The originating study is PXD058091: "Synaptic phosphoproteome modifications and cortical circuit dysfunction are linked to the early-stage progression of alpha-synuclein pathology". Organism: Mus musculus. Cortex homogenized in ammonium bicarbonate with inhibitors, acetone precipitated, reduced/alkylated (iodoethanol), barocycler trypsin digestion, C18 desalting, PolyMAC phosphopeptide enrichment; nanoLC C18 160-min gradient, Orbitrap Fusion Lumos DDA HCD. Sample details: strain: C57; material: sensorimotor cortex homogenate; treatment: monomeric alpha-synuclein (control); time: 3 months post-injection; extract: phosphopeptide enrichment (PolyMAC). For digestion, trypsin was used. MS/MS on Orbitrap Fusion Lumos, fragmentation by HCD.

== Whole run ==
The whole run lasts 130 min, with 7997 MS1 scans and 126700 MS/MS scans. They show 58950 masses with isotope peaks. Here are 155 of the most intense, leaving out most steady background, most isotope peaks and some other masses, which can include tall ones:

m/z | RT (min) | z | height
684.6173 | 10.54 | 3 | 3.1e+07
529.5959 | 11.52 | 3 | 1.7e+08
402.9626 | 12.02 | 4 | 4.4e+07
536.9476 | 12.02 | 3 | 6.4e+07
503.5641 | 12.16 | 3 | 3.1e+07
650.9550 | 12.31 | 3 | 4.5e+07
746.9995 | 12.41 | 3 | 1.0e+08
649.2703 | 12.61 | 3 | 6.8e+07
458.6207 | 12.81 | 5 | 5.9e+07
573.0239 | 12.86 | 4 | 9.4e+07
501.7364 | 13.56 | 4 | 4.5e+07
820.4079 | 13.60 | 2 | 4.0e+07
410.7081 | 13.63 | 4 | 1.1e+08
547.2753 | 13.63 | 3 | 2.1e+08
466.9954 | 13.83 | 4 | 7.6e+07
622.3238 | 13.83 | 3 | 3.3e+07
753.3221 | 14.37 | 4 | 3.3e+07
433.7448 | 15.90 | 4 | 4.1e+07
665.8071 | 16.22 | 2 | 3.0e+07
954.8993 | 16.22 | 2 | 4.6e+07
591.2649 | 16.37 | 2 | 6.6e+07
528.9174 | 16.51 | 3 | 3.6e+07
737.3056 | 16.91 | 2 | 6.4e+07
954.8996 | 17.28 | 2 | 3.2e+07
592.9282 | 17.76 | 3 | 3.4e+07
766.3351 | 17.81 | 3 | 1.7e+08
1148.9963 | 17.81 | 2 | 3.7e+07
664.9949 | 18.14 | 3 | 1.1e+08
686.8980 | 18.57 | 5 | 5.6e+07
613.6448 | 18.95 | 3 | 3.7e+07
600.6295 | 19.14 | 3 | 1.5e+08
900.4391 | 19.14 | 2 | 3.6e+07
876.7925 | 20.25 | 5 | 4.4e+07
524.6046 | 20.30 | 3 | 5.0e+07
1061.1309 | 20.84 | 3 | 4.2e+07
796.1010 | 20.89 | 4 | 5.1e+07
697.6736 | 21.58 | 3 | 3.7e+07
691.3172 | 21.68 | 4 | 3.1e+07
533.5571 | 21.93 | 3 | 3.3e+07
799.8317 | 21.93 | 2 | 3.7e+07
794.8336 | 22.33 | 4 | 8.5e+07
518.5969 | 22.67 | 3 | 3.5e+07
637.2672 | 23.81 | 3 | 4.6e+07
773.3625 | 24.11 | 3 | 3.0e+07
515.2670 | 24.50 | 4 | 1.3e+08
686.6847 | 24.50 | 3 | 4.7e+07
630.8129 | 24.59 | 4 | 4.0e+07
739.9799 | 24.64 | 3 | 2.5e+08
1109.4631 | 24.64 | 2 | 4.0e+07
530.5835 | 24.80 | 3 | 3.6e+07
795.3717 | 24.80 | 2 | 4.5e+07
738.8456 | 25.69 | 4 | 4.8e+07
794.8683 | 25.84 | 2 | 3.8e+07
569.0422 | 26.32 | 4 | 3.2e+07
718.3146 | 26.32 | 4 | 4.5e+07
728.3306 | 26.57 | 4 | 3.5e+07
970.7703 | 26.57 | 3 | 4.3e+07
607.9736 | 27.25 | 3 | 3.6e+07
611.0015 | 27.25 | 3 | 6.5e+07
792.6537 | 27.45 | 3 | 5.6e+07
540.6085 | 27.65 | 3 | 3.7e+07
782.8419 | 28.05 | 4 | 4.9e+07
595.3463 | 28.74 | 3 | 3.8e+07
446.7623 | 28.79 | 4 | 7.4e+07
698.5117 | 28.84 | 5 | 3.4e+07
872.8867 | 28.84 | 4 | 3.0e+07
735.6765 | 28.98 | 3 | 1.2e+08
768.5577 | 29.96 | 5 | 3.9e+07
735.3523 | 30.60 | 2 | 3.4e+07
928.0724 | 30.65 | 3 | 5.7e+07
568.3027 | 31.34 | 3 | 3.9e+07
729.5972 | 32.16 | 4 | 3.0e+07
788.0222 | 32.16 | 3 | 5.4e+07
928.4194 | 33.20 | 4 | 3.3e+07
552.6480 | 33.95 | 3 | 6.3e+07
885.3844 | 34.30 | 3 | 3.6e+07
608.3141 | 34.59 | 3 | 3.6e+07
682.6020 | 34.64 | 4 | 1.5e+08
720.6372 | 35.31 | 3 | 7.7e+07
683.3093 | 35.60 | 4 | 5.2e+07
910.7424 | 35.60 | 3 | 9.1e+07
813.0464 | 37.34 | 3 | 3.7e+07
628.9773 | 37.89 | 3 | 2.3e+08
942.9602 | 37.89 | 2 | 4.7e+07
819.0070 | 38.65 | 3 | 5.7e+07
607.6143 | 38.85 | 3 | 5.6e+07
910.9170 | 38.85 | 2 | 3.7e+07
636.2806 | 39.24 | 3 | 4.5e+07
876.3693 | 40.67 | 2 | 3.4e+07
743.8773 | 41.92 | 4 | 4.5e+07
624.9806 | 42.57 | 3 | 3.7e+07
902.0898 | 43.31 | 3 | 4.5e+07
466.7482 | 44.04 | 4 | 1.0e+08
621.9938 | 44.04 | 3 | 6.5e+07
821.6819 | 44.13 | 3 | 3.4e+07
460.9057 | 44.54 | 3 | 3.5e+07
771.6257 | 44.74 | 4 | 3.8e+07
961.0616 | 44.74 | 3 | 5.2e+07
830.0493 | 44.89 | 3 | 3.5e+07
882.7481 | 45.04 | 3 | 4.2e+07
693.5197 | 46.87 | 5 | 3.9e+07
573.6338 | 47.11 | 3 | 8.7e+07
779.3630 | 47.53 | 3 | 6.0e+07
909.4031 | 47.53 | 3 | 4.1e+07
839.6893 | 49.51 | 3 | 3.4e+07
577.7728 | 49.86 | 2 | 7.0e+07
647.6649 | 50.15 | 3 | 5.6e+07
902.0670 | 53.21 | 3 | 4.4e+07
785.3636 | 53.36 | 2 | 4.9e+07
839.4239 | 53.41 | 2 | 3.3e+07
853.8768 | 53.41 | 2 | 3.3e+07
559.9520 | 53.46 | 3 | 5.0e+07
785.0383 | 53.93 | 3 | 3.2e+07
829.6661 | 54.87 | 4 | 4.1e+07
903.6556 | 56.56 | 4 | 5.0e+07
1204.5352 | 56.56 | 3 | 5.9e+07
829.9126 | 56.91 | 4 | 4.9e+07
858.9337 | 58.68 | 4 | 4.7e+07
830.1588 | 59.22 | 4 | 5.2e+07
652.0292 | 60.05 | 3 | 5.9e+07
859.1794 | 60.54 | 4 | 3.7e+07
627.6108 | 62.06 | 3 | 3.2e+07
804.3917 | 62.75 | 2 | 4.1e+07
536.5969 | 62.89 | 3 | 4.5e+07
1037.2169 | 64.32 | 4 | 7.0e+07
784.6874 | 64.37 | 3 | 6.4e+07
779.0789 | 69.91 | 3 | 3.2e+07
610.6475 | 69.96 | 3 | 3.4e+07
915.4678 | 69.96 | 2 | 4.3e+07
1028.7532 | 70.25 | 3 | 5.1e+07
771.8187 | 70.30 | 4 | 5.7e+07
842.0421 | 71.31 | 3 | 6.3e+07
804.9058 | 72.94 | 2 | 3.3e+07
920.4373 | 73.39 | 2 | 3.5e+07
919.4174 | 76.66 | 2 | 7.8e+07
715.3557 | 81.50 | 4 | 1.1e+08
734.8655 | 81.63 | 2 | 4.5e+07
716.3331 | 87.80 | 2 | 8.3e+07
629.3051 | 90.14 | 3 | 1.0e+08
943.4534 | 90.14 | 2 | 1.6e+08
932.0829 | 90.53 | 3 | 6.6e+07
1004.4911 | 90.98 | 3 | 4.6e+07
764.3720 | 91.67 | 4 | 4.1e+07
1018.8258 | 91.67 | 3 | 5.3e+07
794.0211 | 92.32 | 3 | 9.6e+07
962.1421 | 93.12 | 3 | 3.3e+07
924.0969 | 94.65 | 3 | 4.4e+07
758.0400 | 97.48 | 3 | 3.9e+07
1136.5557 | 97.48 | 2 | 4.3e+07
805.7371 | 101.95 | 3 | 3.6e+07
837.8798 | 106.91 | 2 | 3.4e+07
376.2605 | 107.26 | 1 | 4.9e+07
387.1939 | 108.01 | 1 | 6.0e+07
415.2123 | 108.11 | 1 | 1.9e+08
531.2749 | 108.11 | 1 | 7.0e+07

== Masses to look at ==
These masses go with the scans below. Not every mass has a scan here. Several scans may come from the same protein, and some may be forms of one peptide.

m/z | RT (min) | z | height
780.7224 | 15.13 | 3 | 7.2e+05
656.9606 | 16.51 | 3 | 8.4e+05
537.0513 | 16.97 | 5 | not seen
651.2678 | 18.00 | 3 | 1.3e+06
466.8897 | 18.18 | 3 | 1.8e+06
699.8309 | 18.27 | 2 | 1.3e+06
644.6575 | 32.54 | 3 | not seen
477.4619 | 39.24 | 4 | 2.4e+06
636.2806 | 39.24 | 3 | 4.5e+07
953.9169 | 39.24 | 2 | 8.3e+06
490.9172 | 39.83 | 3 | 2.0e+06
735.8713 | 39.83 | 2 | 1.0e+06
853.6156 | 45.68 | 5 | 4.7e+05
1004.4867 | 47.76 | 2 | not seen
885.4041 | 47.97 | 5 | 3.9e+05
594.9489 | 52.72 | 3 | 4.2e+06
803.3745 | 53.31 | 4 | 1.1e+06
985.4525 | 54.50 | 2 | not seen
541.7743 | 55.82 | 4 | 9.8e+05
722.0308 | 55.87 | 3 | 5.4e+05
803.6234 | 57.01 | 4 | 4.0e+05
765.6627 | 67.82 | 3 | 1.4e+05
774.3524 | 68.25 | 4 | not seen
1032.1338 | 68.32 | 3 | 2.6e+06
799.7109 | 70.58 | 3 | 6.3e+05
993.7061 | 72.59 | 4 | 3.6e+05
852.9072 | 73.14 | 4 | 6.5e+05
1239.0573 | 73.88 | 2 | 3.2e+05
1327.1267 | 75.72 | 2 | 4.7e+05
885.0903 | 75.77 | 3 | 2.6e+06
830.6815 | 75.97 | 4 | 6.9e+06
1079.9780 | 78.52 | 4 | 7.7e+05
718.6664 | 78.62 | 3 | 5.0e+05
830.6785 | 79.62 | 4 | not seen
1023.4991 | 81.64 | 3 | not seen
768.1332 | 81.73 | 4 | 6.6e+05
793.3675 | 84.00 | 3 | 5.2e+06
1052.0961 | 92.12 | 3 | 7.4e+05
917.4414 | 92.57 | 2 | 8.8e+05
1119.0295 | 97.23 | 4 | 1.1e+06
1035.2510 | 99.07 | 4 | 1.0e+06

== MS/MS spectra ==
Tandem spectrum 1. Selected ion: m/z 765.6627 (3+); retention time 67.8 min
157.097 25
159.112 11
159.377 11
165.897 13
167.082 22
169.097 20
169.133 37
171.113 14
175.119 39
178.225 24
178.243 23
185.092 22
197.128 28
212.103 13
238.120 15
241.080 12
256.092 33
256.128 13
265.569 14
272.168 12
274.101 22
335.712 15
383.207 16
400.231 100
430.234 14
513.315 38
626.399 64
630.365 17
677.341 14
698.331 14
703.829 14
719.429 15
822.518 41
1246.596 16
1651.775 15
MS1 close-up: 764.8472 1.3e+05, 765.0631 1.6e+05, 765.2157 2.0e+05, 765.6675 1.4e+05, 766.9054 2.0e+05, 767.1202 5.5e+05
First choice: DSALQDTDDS[Phospho]DDDPVLIPGAR
Estimated confidence: possible, 55%
Other contenders: DSALQDT[Phospho]DDSDDDPVLIPGAR (unlikely, 25%); DS[Phospho]ALQDTDDSDDDPVLIPGAR (unlikely, 5%)
Fragment matches (first sequence): y1 (175.119), y4 (400.231), y5 (513.315), y6 (626.399), y8 (822.518), b3 (274.101), y4-NH3 (383.207), b3-H2O (256.092), int(PV-CO) (169.133), int(PV) (197.128)

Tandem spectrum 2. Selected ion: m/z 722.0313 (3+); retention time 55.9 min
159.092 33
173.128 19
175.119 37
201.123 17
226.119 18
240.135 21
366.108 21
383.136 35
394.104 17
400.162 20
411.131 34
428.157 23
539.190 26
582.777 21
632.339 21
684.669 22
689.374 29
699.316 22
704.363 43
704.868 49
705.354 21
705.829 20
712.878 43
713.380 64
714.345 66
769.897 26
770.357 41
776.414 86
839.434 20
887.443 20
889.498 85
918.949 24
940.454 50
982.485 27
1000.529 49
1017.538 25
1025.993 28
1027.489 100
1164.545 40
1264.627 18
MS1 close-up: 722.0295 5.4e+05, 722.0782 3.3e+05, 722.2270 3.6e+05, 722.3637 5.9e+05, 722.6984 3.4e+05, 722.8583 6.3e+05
First choice: ISGASEKDIVHSGLAYTMER
Estimated confidence: probable, 90%
Other contenders: n/a
Fragment matches: y1 (175.119), y5 (699.316), y6 (770.357), y8 (940.454), y9 (1027.489), y10 (1164.545), y10++ (582.777), y18++ (982.485), y19++ (1025.993), b2 (201.123), b10 (1000.529), b3-H2O (240.135), b13-NH3 (1264.627), a2 (173.128)

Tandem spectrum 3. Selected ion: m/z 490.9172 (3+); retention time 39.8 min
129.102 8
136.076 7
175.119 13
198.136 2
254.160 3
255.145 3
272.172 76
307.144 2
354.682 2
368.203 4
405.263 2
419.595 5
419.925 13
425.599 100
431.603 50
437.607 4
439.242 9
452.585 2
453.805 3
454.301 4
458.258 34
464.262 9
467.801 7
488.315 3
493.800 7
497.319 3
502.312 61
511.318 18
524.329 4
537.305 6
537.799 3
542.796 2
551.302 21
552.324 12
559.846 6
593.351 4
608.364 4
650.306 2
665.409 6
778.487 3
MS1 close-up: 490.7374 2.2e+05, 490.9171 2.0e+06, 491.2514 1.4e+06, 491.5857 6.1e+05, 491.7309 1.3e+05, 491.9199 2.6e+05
First choice: RAAS[Phospho]ALLLRS[Phospho]PR
Estimated confidence: confident, 99%
Other contenders: n/a
Fragment matches: y1 (175.119), y2 (272.172), y5++ (354.682), b6 (650.306), y2-H2O (254.160), y2-NH3 (255.145), y8-H3PO4++ (454.301), y9-H3PO4++ (537.799), b4-H3PO4 (368.203), b5-H3PO4 (439.242), b6-H3PO4 (552.324), b7-H3PO4 (665.409), b8-H3PO4 (778.487), b9-H3PO4++ (467.801), b10-H3PO4++ (551.302), precursor-H3PO4+++ (458.258)

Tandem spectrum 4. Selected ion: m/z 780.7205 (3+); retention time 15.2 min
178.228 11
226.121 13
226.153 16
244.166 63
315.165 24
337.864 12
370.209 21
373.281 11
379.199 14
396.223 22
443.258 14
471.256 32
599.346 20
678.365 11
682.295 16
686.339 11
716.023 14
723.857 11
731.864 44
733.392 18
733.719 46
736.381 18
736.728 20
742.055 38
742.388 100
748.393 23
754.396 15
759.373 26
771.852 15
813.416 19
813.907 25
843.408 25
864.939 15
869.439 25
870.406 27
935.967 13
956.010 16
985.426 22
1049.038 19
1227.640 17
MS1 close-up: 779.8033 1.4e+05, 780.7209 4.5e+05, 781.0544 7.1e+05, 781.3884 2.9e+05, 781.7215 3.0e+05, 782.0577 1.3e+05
First choice: KADGVKPQTNSTKN[Deamidated]S[Phospho]SAITSPK
Estimated confidence: likely, 70%
Other contenders: KADGVKPQTNSTKNSSAITS[Phospho]PK via the M+1 peak (unlikely, 5%)
Fragment matches (first sequence): y2 (244.166), y8 (870.406), y9 (985.426), b3 (315.165), b5 (471.256), b6 (599.346), b12 (1227.640), b13++ (678.365), y2-H2O (226.153), b16-H3PO4++ (813.907), a5 (443.258)

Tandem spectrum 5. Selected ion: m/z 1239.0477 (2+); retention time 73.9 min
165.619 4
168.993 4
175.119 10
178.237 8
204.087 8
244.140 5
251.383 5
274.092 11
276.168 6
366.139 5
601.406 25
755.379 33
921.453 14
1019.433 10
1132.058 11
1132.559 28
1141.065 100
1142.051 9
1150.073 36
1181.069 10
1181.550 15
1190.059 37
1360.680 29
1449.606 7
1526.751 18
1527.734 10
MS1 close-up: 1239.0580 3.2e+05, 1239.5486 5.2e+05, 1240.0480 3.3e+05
First choice: SRQSLNS[Phospho]PS[Phospho]PGETEMDLLVTR
Estimated confidence: likely, 75%
Other contenders: SRQS[Phospho]LNSPS[Phospho]PGETEMDLLVTR (unlikely, 10%)
Fragment matches (first sequence): y1 (175.119), y2 (276.168), y5 (601.406), y12 (1360.680), b2 (244.140), y14-H3PO4 (1526.751), b7-H3PO4 (755.379), b9-H3PO4 (1019.433), precursor-H3PO4++ (1190.059)

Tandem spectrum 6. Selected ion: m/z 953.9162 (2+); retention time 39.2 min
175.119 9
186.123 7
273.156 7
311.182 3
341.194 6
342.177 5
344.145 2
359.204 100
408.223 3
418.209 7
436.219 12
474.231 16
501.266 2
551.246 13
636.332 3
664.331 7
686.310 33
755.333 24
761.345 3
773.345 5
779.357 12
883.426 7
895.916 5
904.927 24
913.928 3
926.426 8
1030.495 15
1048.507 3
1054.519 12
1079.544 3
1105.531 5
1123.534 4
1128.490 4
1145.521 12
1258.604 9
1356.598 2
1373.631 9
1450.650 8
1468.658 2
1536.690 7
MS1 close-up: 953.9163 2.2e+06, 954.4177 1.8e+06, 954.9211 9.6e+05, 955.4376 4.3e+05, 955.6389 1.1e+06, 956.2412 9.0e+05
First choice: SGKYDLDFKS[Phospho]PDDPSR
Estimated confidence: confident, 99%
Other contenders: n/a
Fragment matches: y1 (175.119), y3 (359.204), y4 (474.231), y6 (686.310), b3 (273.156), b4 (436.219), b5 (551.246), b6 (664.331), b7 (779.357), b8 (926.426), b9 (1054.519), y3-H2O (341.194), y3-NH3 (342.177), y7-H3PO4 (755.333), y8-H3PO4 (883.426), y9-H3PO4 (1030.495), y10-H3PO4 (1145.521), y11-H3PO4 (1258.604), y12-H3PO4 (1373.631), y13-H3PO4 (1536.690), b4-H2O (418.209), b7-H2O (761.345), b10-H3PO4 (1123.534), b13-H3PO4 (1450.650), a4 (408.223), a6 (636.332), precursor-H3PO4++ (904.927), int(GK) (186.123), int(DLD) (344.145)

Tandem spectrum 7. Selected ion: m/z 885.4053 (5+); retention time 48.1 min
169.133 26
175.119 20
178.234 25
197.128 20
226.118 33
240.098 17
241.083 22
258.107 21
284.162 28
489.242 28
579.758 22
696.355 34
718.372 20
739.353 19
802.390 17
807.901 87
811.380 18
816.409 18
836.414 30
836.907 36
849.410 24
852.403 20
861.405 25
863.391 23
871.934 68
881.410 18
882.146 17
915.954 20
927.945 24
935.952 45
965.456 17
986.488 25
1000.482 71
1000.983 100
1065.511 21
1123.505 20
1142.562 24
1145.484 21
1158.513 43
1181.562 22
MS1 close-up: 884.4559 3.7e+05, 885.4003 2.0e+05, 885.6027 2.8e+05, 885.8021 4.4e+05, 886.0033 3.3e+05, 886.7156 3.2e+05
First choice: KGPGSHDAVQPRPSAEQQEPVS[Phospho]PVVS[Phospho]PQQSPPTS[Phospho]PHTWR
Estimated confidence: unlikely, 35%
Other contenders: KGPGSHDAVQPRPSAEQQEPVS[Phospho]PVVSPQQS[Phospho]PPTS[Phospho]PHTWR (unlikely, 25%); KGPGSHDAVQPRPSAEQQEPVSPVVS[Phospho]PQQS[Phospho]PPTS[Phospho]PHTWR (unlikely, 20%)
Fragment matches (first sequence): y1 (175.119), y5 (696.355), y9 (1158.513), y9++ (579.758), b9 (849.410), b10++ (489.242), b16++ (807.901), b17++ (871.934), b18++ (935.952), b19++ (1000.482), b23-H3PO4++ (1181.562), b19++ 13C (1000.983)

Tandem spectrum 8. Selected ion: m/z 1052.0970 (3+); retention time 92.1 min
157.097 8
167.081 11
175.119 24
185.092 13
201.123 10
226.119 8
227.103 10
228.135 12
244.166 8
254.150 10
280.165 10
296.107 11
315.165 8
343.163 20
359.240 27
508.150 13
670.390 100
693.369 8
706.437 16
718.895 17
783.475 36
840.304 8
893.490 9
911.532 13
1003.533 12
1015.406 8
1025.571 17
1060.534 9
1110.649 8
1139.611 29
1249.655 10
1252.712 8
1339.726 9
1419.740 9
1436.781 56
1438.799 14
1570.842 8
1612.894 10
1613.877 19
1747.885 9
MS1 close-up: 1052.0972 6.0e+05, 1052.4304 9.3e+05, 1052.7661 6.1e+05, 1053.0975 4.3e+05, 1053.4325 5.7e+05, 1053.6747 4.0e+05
First choice: C[Carbamidomethyl]YDS[Phospho]PPS[Phospho]S[Phospho]PEMNIPSLNNQLPVDAIR
Estimated confidence: probable, 85%
Other contenders: n/a
Fragment matches: y1 (175.119), y3 (359.240), y6 (670.390), y7 (783.475), y8 (911.532), y9 (1025.571), y10 (1139.611), y11 (1252.712), y12 (1339.726), y13 (1436.781), y13++ (718.895), y13-NH3 (1419.740), b4-H3PO4 (508.150), a2 (296.107), int(PS-CO) (157.097), int(PS-H2O) (167.081), int(PS) (185.092), int(SL) (201.123), int(PE) (227.103), int(NI) (228.135), int(SLN) (315.165)

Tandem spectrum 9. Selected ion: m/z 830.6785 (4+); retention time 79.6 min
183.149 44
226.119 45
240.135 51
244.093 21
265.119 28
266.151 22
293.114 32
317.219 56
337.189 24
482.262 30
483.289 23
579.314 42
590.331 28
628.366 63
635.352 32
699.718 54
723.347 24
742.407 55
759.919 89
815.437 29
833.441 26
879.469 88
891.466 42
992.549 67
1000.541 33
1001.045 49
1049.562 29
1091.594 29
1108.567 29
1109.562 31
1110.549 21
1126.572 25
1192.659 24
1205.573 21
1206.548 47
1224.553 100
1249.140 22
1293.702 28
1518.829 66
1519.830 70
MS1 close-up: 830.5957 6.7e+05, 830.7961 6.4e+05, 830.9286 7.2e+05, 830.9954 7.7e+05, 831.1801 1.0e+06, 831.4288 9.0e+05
First choice: NSSAITS[Phospho]PKGSLPPAALEPQTTVIHNPVDGIK
Estimated confidence: unlikely, 35%
Other contenders: NS[Phospho]SAITSPKGSLPPAALEPQTTVIHNPVDGIK (unlikely, 20%); NSSAITSPKGS[Phospho]LPPAALEPQTTVIHNPVDGIK (unlikely, 15%); NSS[Phospho]AITSPKGSLPPAALEPQTTVIHNPVDGIK (unlikely, 10%)
Fragment matches (first sequence): y3 (317.219), y6 (628.366), y7 (742.407), y8 (879.469), y9 (992.549), y11 (1192.659), y12 (1293.702), y14 (1518.829), y14++ (759.919), y19++ (1000.541), y20+++ (699.718), y15-H2O++ (815.437), b12-H2O (1205.573), b12-NH3 (1206.548), int(PQ) (226.119), int(PAA) (240.135), int(PPA) (266.151), int(PPAA) (337.189), int(PAALE) (482.262), int(PKGSL) (483.289), int(PPAALE) (579.314), y19++ 13C (1001.045), y14 13C (1519.830)

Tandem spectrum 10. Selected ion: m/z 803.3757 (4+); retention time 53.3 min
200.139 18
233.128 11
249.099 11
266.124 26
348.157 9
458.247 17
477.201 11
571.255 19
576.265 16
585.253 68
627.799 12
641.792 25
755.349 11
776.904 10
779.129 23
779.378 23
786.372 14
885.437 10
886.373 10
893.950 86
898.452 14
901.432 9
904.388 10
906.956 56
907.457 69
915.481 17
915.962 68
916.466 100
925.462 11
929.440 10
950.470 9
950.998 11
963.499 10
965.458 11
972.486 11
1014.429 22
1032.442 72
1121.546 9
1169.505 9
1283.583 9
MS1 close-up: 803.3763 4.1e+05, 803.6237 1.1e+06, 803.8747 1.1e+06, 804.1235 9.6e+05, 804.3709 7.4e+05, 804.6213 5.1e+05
First choice: HQETYGSTQHLPYSEVVTS[Phospho]APGTMTRPR
Estimated confidence: possible, 40%
Other contenders: HQETYGSTQHLPYSEVVT[Phospho]SAPGTMTRPR (unlikely, 25%); HQETYGSTQHLPYS[Phospho]EVVTSAPGTMTRPR (unlikely, 20%)
Fragment matches (first sequence): y8 (915.481), y8++ (458.247), b2 (266.124), b8 (904.388), b9 (1032.442), b10 (1169.505), b10++ (585.253), b11++ (641.792), b16++ (929.440), y8-NH3 (898.452), y17-H3PO4++ (915.962), y18-H3PO4++ (972.486), b2-NH3 (249.099), b8-H2O (886.373), b9-H2O (1014.429), int(PYS) (348.157), int(PYSE) (477.201), int(PYSEV) (576.265), y17-H3PO4++ 13C (916.466)

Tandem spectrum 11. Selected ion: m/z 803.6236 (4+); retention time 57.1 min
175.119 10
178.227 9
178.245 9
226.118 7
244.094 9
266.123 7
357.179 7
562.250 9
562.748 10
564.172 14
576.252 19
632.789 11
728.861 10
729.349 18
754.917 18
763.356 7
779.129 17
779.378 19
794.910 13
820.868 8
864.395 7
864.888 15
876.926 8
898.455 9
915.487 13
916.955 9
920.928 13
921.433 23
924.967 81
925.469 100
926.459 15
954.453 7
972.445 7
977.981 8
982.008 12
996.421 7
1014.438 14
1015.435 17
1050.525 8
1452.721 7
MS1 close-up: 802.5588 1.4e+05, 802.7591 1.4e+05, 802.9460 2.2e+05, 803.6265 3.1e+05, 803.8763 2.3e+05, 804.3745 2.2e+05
First choice: HQETYGS[Phospho]TQHLPYSEVVTSAPGTMTRPR via the M+1 peak
Estimated confidence: unlikely, 35%
Other contenders: HQET[Phospho]YGSTQHLPYSEVVTSAPGTMTRPR via the M+1 peak (unlikely, 30%); HQETYGST[Phospho]QHLPYSEVVTSAPGTMTRPR via the M+1 peak (unlikely, 25%)
Fragment matches (first sequence): y1 (175.119), y8 (915.487), y15++ (794.910), y17++ (924.967), b2 (266.123), y8-NH3 (898.455), b9-H3PO4 (1014.438), b10-H3PO4++ (576.252), b11-H3PO4++ (632.789), int(APG) (226.118), int(TSAP) (357.179), y17++ 13C (925.469), b9-H3PO4 13C (1015.435)

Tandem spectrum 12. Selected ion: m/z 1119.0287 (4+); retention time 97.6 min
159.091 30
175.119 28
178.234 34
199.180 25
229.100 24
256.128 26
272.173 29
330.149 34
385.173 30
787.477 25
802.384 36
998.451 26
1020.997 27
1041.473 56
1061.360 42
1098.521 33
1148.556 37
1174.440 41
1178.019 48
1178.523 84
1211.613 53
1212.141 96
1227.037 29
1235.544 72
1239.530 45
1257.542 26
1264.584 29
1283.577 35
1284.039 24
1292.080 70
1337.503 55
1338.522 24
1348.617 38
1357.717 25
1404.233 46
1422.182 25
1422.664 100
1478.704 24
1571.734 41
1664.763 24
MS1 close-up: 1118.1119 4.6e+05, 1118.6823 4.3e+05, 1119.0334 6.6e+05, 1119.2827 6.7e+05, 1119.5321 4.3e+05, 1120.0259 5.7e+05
First choice: LLTALNEC[Carbamidomethyl]TEWGQIFILDC[Carbamidomethyl]LSNYNPKDDREAQSIC[Carbamidomethyl]ER via the M+1 peak
Estimated confidence: probable, 90%
Other contenders: n/a
Fragment matches: y1 (175.119), y9 (1148.556), y13++ (802.384), y17++ (1041.473), y19++ (1178.019), y20++ (1235.544), y21++ (1292.080), y22++ (1348.617), y23++ (1422.182), y24++ (1478.704), y20-NH3++ (1227.037), y21-NH3++ (1283.577), a2 (199.180), imm W (159.091), y19++ 13C (1178.523)

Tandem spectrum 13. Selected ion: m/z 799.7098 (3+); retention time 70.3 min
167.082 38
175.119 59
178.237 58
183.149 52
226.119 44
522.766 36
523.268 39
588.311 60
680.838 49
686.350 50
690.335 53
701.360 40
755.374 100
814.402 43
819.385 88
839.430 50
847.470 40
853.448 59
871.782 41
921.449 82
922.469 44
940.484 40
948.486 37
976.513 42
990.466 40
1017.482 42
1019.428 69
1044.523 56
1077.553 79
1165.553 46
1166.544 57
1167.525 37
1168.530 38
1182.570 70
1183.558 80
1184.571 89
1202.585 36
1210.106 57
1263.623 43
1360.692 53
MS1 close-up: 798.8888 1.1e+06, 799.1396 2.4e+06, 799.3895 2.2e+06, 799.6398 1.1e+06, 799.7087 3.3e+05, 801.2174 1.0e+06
First choice: SRQSLNS[Phospho]PSPGETEMDLLVTR
Estimated confidence: likely, 80%
Other contenders: n/a
Fragment matches: y1 (175.119), y7 (847.470), y8 (976.513), y9 (1077.553), y11 (1263.623), y12 (1360.692), y12++ (680.838), b6 (686.350), b7-H3PO4 (755.374), b9-H2O (1019.428)

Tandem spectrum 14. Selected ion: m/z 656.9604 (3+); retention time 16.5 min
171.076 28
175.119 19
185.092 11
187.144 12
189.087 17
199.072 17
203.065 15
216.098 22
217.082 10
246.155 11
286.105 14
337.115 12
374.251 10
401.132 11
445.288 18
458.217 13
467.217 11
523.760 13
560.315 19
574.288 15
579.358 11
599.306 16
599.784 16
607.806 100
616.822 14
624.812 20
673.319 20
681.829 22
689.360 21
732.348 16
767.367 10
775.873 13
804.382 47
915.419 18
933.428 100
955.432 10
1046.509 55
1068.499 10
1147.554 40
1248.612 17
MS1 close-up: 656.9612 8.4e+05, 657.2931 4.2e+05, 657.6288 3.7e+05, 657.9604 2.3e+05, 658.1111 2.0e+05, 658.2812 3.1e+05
First choice: ESSDSTNTTIEDEDAKAR
Estimated confidence: confident, 99%
Other contenders: n/a
Fragment matches: y1 (175.119), y2 (246.155), y3 (374.251), y4 (445.288), y5 (560.315), y6 (689.360), y7 (804.382), y8 (933.428), y8++ (467.217), y9 (1046.509), y9++ (523.760), y10 (1147.554), y10++ (574.288), y11 (1248.612), y11++ (624.812), y12++ (681.829), y13++ (732.348), y14++ (775.873), b2 (217.082), y8-H2O (915.419), y8-H2O++ (458.217), y12-NH3++ (673.319), y14-NH3++ (767.367), b2-H2O (199.072), b3-H2O (286.105), b4-H2O (401.132), a2 (189.087), int(SD) (203.065), int(TN) (216.098)

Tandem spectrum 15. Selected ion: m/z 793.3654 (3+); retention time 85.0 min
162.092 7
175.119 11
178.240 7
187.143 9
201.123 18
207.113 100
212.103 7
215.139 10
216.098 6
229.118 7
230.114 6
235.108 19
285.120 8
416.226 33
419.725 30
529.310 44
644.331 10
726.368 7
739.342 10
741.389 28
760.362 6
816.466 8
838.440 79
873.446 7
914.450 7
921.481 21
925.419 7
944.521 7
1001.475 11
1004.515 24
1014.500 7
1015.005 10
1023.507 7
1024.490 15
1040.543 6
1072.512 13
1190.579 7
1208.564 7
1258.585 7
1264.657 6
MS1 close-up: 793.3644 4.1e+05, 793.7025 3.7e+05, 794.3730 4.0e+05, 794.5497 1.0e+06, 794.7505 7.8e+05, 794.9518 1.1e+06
First choice: SFGSGTELGHWVTT[Phospho]PPDIPGSR
Estimated confidence: likely, 80%
Other contenders: n/a
Fragment matches: y1 (175.119), y4 (416.226), y5 (529.310), y6 (644.331), y7 (741.389), y8 (838.440), y8++ (419.725), b2 (235.108), b12 (1258.585), y9-H3PO4 (921.481), y20-H3PO4++ (1023.507), a2 (207.113), int(VT) (201.123), int(DI) (229.118)

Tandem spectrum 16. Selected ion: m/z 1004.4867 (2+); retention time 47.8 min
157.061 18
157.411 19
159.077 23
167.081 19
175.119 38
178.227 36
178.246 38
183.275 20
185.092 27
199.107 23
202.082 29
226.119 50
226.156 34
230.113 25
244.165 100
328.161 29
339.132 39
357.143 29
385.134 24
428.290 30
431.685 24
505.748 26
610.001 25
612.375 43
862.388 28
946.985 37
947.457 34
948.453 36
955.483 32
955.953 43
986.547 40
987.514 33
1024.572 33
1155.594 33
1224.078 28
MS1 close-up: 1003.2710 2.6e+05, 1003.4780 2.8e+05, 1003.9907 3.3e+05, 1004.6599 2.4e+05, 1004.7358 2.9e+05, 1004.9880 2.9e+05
First choice: not identified

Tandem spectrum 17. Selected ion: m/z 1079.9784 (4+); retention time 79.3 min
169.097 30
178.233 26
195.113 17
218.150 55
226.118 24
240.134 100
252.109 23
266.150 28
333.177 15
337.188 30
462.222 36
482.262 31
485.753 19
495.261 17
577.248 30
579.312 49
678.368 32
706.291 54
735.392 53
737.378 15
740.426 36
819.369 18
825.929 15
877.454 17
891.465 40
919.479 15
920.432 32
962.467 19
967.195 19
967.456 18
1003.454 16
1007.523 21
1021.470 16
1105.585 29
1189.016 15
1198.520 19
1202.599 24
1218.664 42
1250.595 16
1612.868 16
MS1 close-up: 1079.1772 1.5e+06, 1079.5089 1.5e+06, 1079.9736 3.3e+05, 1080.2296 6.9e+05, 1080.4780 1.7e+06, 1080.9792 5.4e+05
First choice: GS[Phospho]LPPAALEPQTTVIHNPVDGIKESS[Phospho]DS[Phospho]TNTTIEDEDAK
Estimated confidence: unlikely, 10%
Other contenders: GS[Phospho]LPPAALEPQTTVIHNPVDGIKES[Phospho]SDS[Phospho]TNTTIEDEDAK (unlikely, 10%); GS[Phospho]LPPAALEPQTTVIHNPVDGIKES[Phospho]S[Phospho]DSTNTTIEDEDAK (unlikely, 10%); GS[Phospho]LPPAALEPQTT[Phospho]VIHNPVDGIKESSDS[Phospho]TNTTIEDEDAK (unlikely, 5%)
Fragment matches (first sequence): y2 (218.150), y3 (333.177), y4 (462.222), y5 (577.248), y6 (706.291), y7 (819.369), y8 (920.432), y9 (1021.470), y9-H2O (1003.454), b3-H3PO4 (240.134), b4-H3PO4 (337.188), int(PPA) (266.150), int(PAALE) (482.262), int(PPAALE) (579.312)

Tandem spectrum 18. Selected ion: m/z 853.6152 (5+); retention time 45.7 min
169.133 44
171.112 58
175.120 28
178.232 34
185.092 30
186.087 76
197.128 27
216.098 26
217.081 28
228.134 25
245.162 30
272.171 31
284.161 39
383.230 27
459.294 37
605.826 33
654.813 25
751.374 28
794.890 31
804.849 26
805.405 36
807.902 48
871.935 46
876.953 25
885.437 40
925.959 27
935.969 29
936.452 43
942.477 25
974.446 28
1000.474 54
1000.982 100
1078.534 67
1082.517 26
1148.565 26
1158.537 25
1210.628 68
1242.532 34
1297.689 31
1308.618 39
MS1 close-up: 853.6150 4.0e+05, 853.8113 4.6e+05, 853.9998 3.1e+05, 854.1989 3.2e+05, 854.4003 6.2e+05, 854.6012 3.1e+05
First choice: KGPGSHDAVQPRPSAEQQEPVSPVVSPQ[Deamidated]QS[Phospho]PPTSPHTWR
Estimated confidence: unlikely, 25%
Other contenders: KGPGSHDAVQPRPSAEQQEPVSPVVSPQQ[Deamidated]S[Phospho]PPTSPHTWR (unlikely, 20%); KGPGSHDAVQPRPSAEQQEPVSPVVSPQQS[Phospho]PPTSPHTWR via the M+1 peak (unlikely, 5%)
Fragment matches (first sequence): y1 (175.120), y9 (1078.534), b16++ (807.902), b17++ (871.935), b18++ (935.969), b19++ (1000.474), y13-H3PO4++ (751.374), y14-H3PO4++ (794.890), y17-H3PO4++ (942.477), y21-H3PO4++ (1148.565), int(PVS) (284.161), int(VSPV) (383.230), b19++ 13C (1000.982)

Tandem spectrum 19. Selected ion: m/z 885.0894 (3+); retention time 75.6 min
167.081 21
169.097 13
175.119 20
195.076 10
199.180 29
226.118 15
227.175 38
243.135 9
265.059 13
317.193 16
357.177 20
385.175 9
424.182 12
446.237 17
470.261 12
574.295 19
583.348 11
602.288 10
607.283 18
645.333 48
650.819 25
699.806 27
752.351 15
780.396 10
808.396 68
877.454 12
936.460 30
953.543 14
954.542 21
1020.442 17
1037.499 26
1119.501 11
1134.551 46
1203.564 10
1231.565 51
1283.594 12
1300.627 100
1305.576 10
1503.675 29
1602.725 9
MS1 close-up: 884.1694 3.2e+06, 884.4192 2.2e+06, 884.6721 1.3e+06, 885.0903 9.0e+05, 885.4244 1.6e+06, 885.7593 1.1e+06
First choice: ILLENLGEASSQPS[Phospho]PTQYAQEAAR
Estimated confidence: confident, 99%
Other contenders: n/a
Fragment matches: y1 (175.119), y3 (317.193), y4 (446.237), y5 (574.295), y6 (645.333), y7 (808.396), y8 (936.460), y9 (1037.499), y10 (1134.551), y12++ (699.806), b2 (227.175), b5 (583.348), b9 (953.543), y11-H3PO4 (1203.564), y11-H3PO4++ (602.288), y12-H3PO4 (1300.627), y12-H3PO4++ (650.819), a2 (199.180), int(QP) (226.118), int(LE) (243.135), int(PS[Phospho]) (265.059), int(LEN) (357.177), int(LLEN) (470.261)

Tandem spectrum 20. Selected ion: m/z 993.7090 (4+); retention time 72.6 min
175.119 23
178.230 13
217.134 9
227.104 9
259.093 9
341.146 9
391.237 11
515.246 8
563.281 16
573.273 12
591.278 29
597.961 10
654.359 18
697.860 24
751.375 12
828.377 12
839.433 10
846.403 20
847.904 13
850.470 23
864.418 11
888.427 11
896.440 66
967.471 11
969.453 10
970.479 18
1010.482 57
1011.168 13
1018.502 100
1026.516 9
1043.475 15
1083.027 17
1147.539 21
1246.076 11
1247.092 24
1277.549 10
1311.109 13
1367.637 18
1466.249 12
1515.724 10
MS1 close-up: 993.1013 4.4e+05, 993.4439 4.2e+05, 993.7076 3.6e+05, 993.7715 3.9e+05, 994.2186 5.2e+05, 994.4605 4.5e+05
First choice: SPSYGVPSAPPTLEGS[Phospho]AEEPFPGGGEGPRPGPSSEQLNR
Estimated confidence: likely, 75%
Other contenders: SPSYGVPSAPPT[Phospho]LEGSAEEPFPGGGEGPRPGPSSEQLNR (unlikely, 15%)
Fragment matches (first sequence): y1 (175.119), y13++ (697.860), y17++ (847.904), y18++ (896.440), y18+++ (597.961), y20++ (1018.502), y21++ (1083.027), y22++ (1147.539), b6 (591.278), b9 (846.403), y25-H3PO4++ (1246.076), b6-H2O (573.273), b9-H2O (828.377), a6 (563.281), int(EP) (227.104), int(EE) (259.093), int(GEGP) (341.146)

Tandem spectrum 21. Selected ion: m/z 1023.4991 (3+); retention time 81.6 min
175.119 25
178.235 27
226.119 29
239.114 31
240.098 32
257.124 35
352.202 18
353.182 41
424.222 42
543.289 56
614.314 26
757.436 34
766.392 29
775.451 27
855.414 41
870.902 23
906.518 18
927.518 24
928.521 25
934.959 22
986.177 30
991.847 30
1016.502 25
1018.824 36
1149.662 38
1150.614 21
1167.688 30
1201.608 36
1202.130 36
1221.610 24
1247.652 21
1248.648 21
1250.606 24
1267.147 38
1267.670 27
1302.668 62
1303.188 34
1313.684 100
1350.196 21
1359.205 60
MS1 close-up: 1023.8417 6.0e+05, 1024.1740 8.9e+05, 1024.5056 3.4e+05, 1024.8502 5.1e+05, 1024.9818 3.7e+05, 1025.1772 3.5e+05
First choice: [Gln->pyro-Glu]-QQIAM[Oxidation]SAIVRS[Phospho]PEHQPSAMSLLAPPSSR
Estimated confidence: possible, 50%
Other contenders: [Gln->pyro-Glu]-QQIAM[Oxidation]S[Phospho]AIVRSPEHQPSAMSLLAPPSSR (unlikely, 30%); [Gln->pyro-Glu]-QQIAMS[Phospho]AIVRSPEHQPSAM[Oxidation]SLLAPPSSR (unlikely, 10%)
Fragment matches (first sequence): y1 (175.119), y5 (543.289), y9 (927.518), y13 (1313.684), b2 (240.098), b3 (353.182), b4 (424.222), y9 13C (928.521)

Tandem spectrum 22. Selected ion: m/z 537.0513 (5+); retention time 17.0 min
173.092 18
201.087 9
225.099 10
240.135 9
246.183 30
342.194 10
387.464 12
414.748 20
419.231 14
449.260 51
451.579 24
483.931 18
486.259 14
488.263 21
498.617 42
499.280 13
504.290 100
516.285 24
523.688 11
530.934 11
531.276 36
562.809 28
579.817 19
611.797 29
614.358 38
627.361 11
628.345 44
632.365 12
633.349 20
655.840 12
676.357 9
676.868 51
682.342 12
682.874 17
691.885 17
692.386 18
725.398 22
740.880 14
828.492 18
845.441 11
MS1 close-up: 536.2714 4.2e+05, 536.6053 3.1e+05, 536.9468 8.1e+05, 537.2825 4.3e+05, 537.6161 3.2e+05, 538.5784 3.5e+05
First choice: SHSGTS[Phospho]PDNTAPPPPPPRPQPSHSR
Estimated confidence: possible, 40%
Other contenders: SHS[Phospho]GTSPDNTAPPPPPPRPQPSHSR (unlikely, 25%); SHSGT[Phospho]SPDNTAPPPPPPRPQPSHSR (unlikely, 10%); S[Phospho]HSGTSPDNTAPPPPPPRPQPSHSR (unlikely, 5%)
Fragment matches (first sequence): y9++ (531.276), y10++ (579.817), y11++ (628.345), y11+++ (419.231), y12++ (676.868), y12+++ (451.579), y13++ (725.398), y13+++ (483.931), y14+++ (516.285), y19+++ (682.342), b2 (225.099), b10-H2O++ (523.688)

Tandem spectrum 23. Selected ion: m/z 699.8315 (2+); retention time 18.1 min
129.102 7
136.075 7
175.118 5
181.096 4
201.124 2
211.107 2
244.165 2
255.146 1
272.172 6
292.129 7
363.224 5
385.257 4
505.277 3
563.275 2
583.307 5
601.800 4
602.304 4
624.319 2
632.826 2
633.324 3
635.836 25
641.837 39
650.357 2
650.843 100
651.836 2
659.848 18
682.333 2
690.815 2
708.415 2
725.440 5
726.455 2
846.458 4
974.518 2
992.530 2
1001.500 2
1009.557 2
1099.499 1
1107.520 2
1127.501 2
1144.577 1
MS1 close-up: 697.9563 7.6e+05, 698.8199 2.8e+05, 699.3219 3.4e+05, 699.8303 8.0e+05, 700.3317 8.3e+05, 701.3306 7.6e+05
First choice: YQQSS[Phospho]PSRLPR
Estimated confidence: probable, 85%
Other contenders: YQQS[Phospho]SPSRLPR (unlikely, 10%)
Fragment matches (first sequence): y1 (175.118), y2 (272.172), y3 (385.257), y6 (725.440), y6++ (363.224), y9 (1107.520), b2 (292.129), b9 (1127.501), y2-NH3 (255.146), y6-NH3 (708.415), y9-H3PO4 (1009.557), y9-H3PO4++ (505.277), a9 (1099.499), precursor-H3PO4++ (650.843), precursor-H2O++ (690.815), imm Y (136.075)

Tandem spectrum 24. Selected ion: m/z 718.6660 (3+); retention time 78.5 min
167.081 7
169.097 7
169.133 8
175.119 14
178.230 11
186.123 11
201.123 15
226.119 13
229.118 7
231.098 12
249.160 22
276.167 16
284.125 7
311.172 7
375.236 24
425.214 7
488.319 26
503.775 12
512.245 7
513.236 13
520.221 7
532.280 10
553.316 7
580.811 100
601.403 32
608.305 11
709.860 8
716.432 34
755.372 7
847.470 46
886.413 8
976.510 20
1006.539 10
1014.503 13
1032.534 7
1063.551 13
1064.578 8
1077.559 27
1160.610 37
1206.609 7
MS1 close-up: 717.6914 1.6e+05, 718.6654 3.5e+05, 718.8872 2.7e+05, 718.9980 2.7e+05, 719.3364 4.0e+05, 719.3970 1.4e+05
First choice: QSLNSPS[Phospho]PGETEMDLLVTR
Estimated confidence: probable, 85%
Other contenders: QSLNS[Phospho]PSPGETEMDLLVTR (unlikely, 5%)
Fragment matches (first sequence): y1 (175.119), y2 (276.167), y3 (375.236), y4 (488.319), y5 (601.403), y6 (716.432), y7 (847.470), y8 (976.510), y9 (1077.559), y10 (1206.609), b3-H2O (311.172), b4-H2O (425.214), b5-H2O (512.245), b5-NH3 (513.236), int(SL) (201.123), int(DL) (229.118), int(ET) (231.098), int(PGE) (284.125)

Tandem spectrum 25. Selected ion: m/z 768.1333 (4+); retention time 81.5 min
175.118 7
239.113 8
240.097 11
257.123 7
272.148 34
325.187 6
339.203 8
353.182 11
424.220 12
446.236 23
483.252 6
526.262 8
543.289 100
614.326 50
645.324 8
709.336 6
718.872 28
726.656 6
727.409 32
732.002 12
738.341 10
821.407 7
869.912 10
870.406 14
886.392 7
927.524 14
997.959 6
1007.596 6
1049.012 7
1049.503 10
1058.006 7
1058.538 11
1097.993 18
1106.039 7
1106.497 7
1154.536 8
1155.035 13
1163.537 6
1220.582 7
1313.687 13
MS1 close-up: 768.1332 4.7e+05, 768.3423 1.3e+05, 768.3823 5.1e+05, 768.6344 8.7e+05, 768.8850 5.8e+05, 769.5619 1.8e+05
First choice: QQIAMSAIVRS[Phospho]PEHQPSAMSLLAPPSSR
Estimated confidence: possible, 55%
Other contenders: QQIAMS[Phospho]AIVRSPEHQPSAMSLLAPPSSR (unlikely, 35%)
Fragment matches (first sequence): y1 (175.118), y4 (446.236), y5 (543.289), y5++ (272.148), y6 (614.326), y7 (727.409), y9 (927.524), y13 (1313.687), b2 (257.123), y5-NH3 (526.262), b2-H2O (239.113), b2-NH3 (240.097), b3-NH3 (353.182), b4-NH3 (424.220), b15-H2O++ (869.912), b15-NH3++ (870.406), b18-NH3++ (997.959), b20-H2O++ (1106.497), b21-NH3++ (1163.537)

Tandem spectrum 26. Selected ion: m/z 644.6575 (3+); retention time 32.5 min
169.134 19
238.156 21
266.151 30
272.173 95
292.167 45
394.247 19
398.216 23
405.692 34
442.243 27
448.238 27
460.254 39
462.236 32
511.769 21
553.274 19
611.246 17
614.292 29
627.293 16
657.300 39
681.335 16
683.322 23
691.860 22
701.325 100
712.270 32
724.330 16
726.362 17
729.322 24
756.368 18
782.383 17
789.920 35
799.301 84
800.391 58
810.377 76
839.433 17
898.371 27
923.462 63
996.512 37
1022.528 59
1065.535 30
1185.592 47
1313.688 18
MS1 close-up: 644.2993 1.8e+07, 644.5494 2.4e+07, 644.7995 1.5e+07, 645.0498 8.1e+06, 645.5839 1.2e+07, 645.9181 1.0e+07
First choice: LRQGEESKINAMDTSPR
Estimated confidence: possible, 60%
Other contenders: n/a
Fragment matches: y2 (272.173), y4 (460.254), b7 (800.391), y4-H2O (442.243), b7-H2O (782.383)

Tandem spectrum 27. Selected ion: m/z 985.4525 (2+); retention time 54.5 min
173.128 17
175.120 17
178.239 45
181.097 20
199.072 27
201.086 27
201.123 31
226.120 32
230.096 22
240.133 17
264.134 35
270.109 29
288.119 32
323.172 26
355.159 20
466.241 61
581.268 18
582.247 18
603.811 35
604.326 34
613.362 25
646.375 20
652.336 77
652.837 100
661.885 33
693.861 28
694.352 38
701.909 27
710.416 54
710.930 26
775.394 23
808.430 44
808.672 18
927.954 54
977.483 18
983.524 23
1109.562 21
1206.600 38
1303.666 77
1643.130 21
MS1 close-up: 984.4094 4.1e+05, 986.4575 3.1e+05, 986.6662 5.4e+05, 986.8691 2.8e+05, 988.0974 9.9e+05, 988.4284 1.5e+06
First choice: [Acetyl]-SSAPTT[Phospho]PPSVDKVDGFSR
Estimated confidence: probable, 95%
Other contenders: n/a
Fragment matches: y1 (175.120), y4 (466.241), y5 (581.268), y7 (808.430), y10 (1109.562), y11 (1206.600), y11++ (603.811), y12 (1303.666), y12++ (652.336), b3 (288.119), y13-H3PO4++ (693.861), b2-H2O (199.072), b3-H2O (270.109), y12++ 13C (652.837)

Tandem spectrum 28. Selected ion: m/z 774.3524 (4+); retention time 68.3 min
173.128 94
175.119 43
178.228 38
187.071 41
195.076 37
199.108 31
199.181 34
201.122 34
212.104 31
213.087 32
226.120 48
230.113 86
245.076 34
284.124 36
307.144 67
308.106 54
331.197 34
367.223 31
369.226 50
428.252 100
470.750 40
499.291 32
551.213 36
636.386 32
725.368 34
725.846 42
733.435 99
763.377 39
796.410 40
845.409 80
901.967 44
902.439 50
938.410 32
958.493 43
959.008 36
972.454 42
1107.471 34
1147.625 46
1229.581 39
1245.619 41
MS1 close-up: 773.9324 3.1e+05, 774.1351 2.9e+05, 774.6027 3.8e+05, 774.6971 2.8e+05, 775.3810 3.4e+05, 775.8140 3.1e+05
First choice: LIDLEDSADVGEQPGEVGYSGS[Phospho]PAEAPPSK
Estimated confidence: possible, 40%
Other contenders: LIDLEDSADVGEQPGEVGYS[Phospho]GSPAEAPPSK (unlikely, 15%)
Fragment matches (first sequence): y3 (331.197), y4 (428.252), y5 (499.291), y8 (796.410), y11 (1107.471), b9 (972.454), y13-H3PO4 (1229.581), a2 (199.181)

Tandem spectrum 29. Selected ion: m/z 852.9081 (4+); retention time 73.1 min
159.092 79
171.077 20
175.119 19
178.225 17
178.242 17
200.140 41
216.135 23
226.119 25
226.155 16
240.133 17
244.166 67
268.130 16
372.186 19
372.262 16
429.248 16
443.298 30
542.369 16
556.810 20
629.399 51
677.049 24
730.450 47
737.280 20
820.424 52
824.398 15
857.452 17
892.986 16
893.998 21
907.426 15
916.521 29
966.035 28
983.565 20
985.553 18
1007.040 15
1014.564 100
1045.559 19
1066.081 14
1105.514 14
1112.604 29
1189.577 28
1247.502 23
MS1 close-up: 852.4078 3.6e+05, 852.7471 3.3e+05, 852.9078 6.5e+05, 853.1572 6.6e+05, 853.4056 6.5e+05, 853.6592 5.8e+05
First choice: SKSS[Phospho]PTS[Phospho]PTSC[Carbamidomethyl]TPPPRPPVLEEWTSVAKPK
Estimated confidence: possible, 45%
Other contenders: SKS[Phospho]SPTS[Phospho]PTSC[Carbamidomethyl]TPPPRPPVLEEWTSVAKPK (unlikely, 10%); SKSS[Phospho]PT[Phospho]SPTSC[Carbamidomethyl]TPPPRPPVLEEWTSVAKPK (unlikely, 5%); SKSS[Phospho]PTSPTSC[Carbamidomethyl]T[Phospho]PPPRPPVLEEWTSVAKPK (unlikely, 5%)
Fragment matches (first sequence): y2 (244.166), y3 (372.262), y4 (443.298), y5 (542.369), y6 (629.399), y7 (730.450), y8 (916.521), y9 (1045.559), y17++ (966.035), y18++ (1014.564), b2 (216.135), y2-H2O (226.155), b4-H3PO4 (372.186), b7-H3PO4 (737.280), int(AK) (200.140), imm W (159.092)

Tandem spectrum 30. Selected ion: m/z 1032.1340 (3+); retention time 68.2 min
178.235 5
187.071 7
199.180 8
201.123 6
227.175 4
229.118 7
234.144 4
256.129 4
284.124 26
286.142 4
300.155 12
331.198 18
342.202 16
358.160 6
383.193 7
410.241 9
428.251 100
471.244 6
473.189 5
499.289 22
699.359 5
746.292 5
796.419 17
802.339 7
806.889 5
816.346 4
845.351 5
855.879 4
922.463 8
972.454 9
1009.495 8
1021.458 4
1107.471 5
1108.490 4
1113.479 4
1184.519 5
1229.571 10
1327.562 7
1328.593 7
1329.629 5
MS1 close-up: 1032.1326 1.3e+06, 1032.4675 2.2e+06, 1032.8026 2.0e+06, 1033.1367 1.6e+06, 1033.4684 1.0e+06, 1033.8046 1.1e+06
First choice: LIDLEDSADVGEQPGEVGYSGS[Phospho]PAEAPPSK
Estimated confidence: probable, 85%
Other contenders: LIDLEDSADVGEQPGEVGYS[Phospho]GSPAEAPPSK (unlikely, 5%)
Fragment matches (first sequence): y2 (234.144), y3 (331.198), y4 (428.251), y5 (499.289), y8 (796.419), y11 (1107.471), y13 (1327.562), b2 (227.175), b3 (342.202), b6 (699.359), b9 (972.454), y4-H2O (410.241), y10-H3PO4 (922.463), y11-H3PO4 (1009.495), y13-H3PO4 (1229.571), a2 (199.180), int(AD) (187.071), int(ID-CO) (201.123), int(ID) (229.118), int(PGE) (284.124), int(ADV) (286.142), int(DLE) (358.160), int(PGEV) (383.193), int(IDLE) (471.244), int(DLED) (473.189)

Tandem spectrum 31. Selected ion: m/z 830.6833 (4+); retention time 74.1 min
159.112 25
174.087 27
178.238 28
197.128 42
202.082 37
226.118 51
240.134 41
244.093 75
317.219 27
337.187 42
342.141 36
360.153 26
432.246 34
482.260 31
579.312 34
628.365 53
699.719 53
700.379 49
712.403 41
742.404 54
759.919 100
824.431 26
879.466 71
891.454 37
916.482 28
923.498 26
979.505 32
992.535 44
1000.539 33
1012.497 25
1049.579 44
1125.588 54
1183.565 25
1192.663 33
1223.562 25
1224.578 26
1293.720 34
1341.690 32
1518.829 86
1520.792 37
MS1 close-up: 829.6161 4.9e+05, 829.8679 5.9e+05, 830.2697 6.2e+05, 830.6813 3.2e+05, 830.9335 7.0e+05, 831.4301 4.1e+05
First choice: NSSAITS[Phospho]PKGSLPPAALEPQTTVIHNPVDGIK
Estimated confidence: likely, 75%
Other contenders: NSSAITSPKGS[Phospho]LPPAALEPQTTVIHNPVDGIK (unlikely, 10%); NSS[Phospho]AITSPKGSLPPAALEPQTTVIHNPVDGIK (unlikely, 10%); NSSAIT[Phospho]SPKGSLPPAALEPQTTVIHNPVDGIK (unlikely, 5%)
Fragment matches (first sequence): y3 (317.219), y3++ (159.112), y4 (432.246), y6 (628.365), y7 (742.404), y8 (879.466), y9 (992.535), y11 (1192.663), y12 (1293.720), y14 (1518.829), y14++ (759.919), y15++ (824.431), y17++ (916.482), y19++ (1000.539), y20+++ (699.719), b2 (202.082), b4 (360.153), b12 (1223.562), b4-H2O (342.141), b11-H3PO4 (1012.497), b12-H3PO4 (1125.588), a2 (174.087), int(PV) (197.128), int(PQ) (226.118), int(PAA) (240.134), int(PPAA) (337.187), int(PAALE) (482.260), int(PPAALE) (579.312)

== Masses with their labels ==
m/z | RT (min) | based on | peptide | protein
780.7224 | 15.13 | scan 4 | KADGVKPQTNSTKN[Deamidated]S[Phospho]SAITSPK (uncertain) | Camk2b, if the peptide is right
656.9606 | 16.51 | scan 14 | ESSDSTNTTIEDEDAKAR | Camk2b
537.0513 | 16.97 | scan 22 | SHSGTS[Phospho]PDNTAPPPPPPRPQPSHSR (only a guess) | Reps1, if the peptide is right
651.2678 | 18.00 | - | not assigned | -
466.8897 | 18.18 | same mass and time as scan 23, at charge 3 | YQQSS[Phospho]PSRLPR (site uncertain) | RIKEN cDNA D430041D05 gene (A0A2R8VKG2)
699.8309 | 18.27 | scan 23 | YQQSS[Phospho]PSRLPR (site uncertain) | RIKEN cDNA D430041D05 gene (A0A2R8VKG2)
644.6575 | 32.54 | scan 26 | LRQGEESKINAMDTSPR (uncertain) | Pikfyve, if the peptide is right
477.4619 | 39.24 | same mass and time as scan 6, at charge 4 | SGKYDLDFKS[Phospho]PDDPSR | Eno1
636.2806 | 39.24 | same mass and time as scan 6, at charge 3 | SGKYDLDFKS[Phospho]PDDPSR | Eno1
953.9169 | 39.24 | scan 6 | SGKYDLDFKS[Phospho]PDDPSR | Eno1
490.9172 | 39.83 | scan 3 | RAAS[Phospho]ALLLRS[Phospho]PR | Iscu
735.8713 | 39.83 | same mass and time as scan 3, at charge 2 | RAAS[Phospho]ALLLRS[Phospho]PR | Iscu
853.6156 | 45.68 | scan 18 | KGPGSHDAVQPRPSAEQQEPVSPVVSPQ[Deamidated]QS[Phospho]PPTSPHTWR (only a guess) | Reps1, if the peptide is right
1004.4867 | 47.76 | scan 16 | not assigned | -
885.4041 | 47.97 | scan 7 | KGPGSHDAVQPRPSAEQQEPVS[Phospho]PVVS[Phospho]PQQSPPTS[Phospho]PHTWR (only a guess) | Reps1, if the peptide is right
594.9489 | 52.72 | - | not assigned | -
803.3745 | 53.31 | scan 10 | HQETYGSTQHLPYSEVVTS[Phospho]APGTMTRPR (site uncertain) | RIKEN cDNA D430041D05 gene (A0A2R8VKG2)
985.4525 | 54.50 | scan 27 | [Acetyl]-SSAPTT[Phospho]PPSVDKVDGFSR | Ppp2r5e
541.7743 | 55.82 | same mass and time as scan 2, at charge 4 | ISGASEKDIVHSGLAYTMER | Glud1
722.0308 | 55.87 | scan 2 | ISGASEKDIVHSGLAYTMER | Glud1
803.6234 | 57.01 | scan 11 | HQETYGS[Phospho]TQHLPYSEVVTSAPGTMTRPR via the M+1 peak (site uncertain) | RIKEN cDNA D430041D05 gene (A0A2R8VKG2)
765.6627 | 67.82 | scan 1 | DSALQDTDDS[Phospho]DDDPVLIPGAR (site uncertain) | Dcaf6
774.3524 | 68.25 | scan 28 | LIDLEDSADVGEQPGEVGYSGS[Phospho]PAEAPPSK (only a guess) | Reps1, if the peptide is right
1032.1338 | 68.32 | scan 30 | LIDLEDSADVGEQPGEVGYSGS[Phospho]PAEAPPSK (site uncertain) | Reps1
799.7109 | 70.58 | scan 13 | SRQSLNS[Phospho]PSPGETEMDLLVTR (uncertain) | RIKEN cDNA D430041D05 gene (A0A2R8VKG2), if the peptide is right
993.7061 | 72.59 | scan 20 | SPSYGVPSAPPTLEGS[Phospho]AEEPFPGGGEGPRPGPSSEQLNR (site uncertain) | Slc25a46
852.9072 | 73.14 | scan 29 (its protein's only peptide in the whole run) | SKSS[Phospho]PTS[Phospho]PTSC[Carbamidomethyl]TPPPRPPVLEEWTSVAKPK (only a guess) | Rasgrp2, if the peptide is right (rests on one peptide)
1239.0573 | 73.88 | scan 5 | SRQSLNS[Phospho]PS[Phospho]PGETEMDLLVTR (site uncertain) | RIKEN cDNA D430041D05 gene (A0A2R8VKG2)
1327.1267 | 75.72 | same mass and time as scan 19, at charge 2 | ILLENLGEASSQPS[Phospho]PTQYAQEAAR | Vps13c
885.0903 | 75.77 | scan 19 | ILLENLGEASSQPS[Phospho]PTQYAQEAAR | Vps13c
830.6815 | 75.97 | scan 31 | NSSAITS[Phospho]PKGSLPPAALEPQTTVIHNPVDGIK (site uncertain) | Camk2b
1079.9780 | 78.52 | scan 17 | GS[Phospho]LPPAALEPQTTVIHNPVDGIKESS[Phospho]DS[Phospho]TNTTIEDEDAK (only a guess) | Camk2b, if the peptide is right
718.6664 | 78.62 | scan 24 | QSLNSPS[Phospho]PGETEMDLLVTR (site uncertain) | RIKEN cDNA D430041D05 gene (A0A2R8VKG2)
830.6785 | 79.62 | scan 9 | NSSAITS[Phospho]PKGSLPPAALEPQTTVIHNPVDGIK (only a guess) | Camk2b, if the peptide is right
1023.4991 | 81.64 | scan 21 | [Gln->pyro-Glu]-QQIAM[Oxidation]SAIVRS[Phospho]PEHQPSAMSLLAPPSSR (site uncertain) | Cit
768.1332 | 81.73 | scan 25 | QQIAMSAIVRS[Phospho]PEHQPSAMSLLAPPSSR (site uncertain) | Cit
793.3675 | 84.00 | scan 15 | SFGSGTELGHWVTT[Phospho]PPDIPGSR (uncertain) | Slc25a46, if the peptide is right
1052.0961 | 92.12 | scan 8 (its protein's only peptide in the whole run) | C[Carbamidomethyl]YDS[Phospho]PPS[Phospho]S[Phospho]PEMNIPSLNNQLPVDAIR | Pals2 (rests on one peptide)
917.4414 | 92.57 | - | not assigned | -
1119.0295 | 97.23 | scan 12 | LLTALNEC[Carbamidomethyl]TEWGQIFILDC[Carbamidomethyl]LSNYNPKDDREAQSIC[Carbamidomethyl]ER via the M+1 peak | -
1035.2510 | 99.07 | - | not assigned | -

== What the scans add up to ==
- Scans 5, 10, 11, 23 and 24: 4 peptides of RIKEN cDNA D430041D05 gene (D430041D05Rik, A0A2R8VKG2). These scans cover residues 1723-1743, 1825-1852 and 2021-2031 of its 2099 residues. Scan 13 may belong here too.
- Scans 14 and 31: 2 peptides of Calcium/calmodulin-dependent protein kinase type II subunit beta (Camk2b, P28652). These scans cover residues 361-410 of its 542 residues. Scans 4, 9 and 17 may belong here too.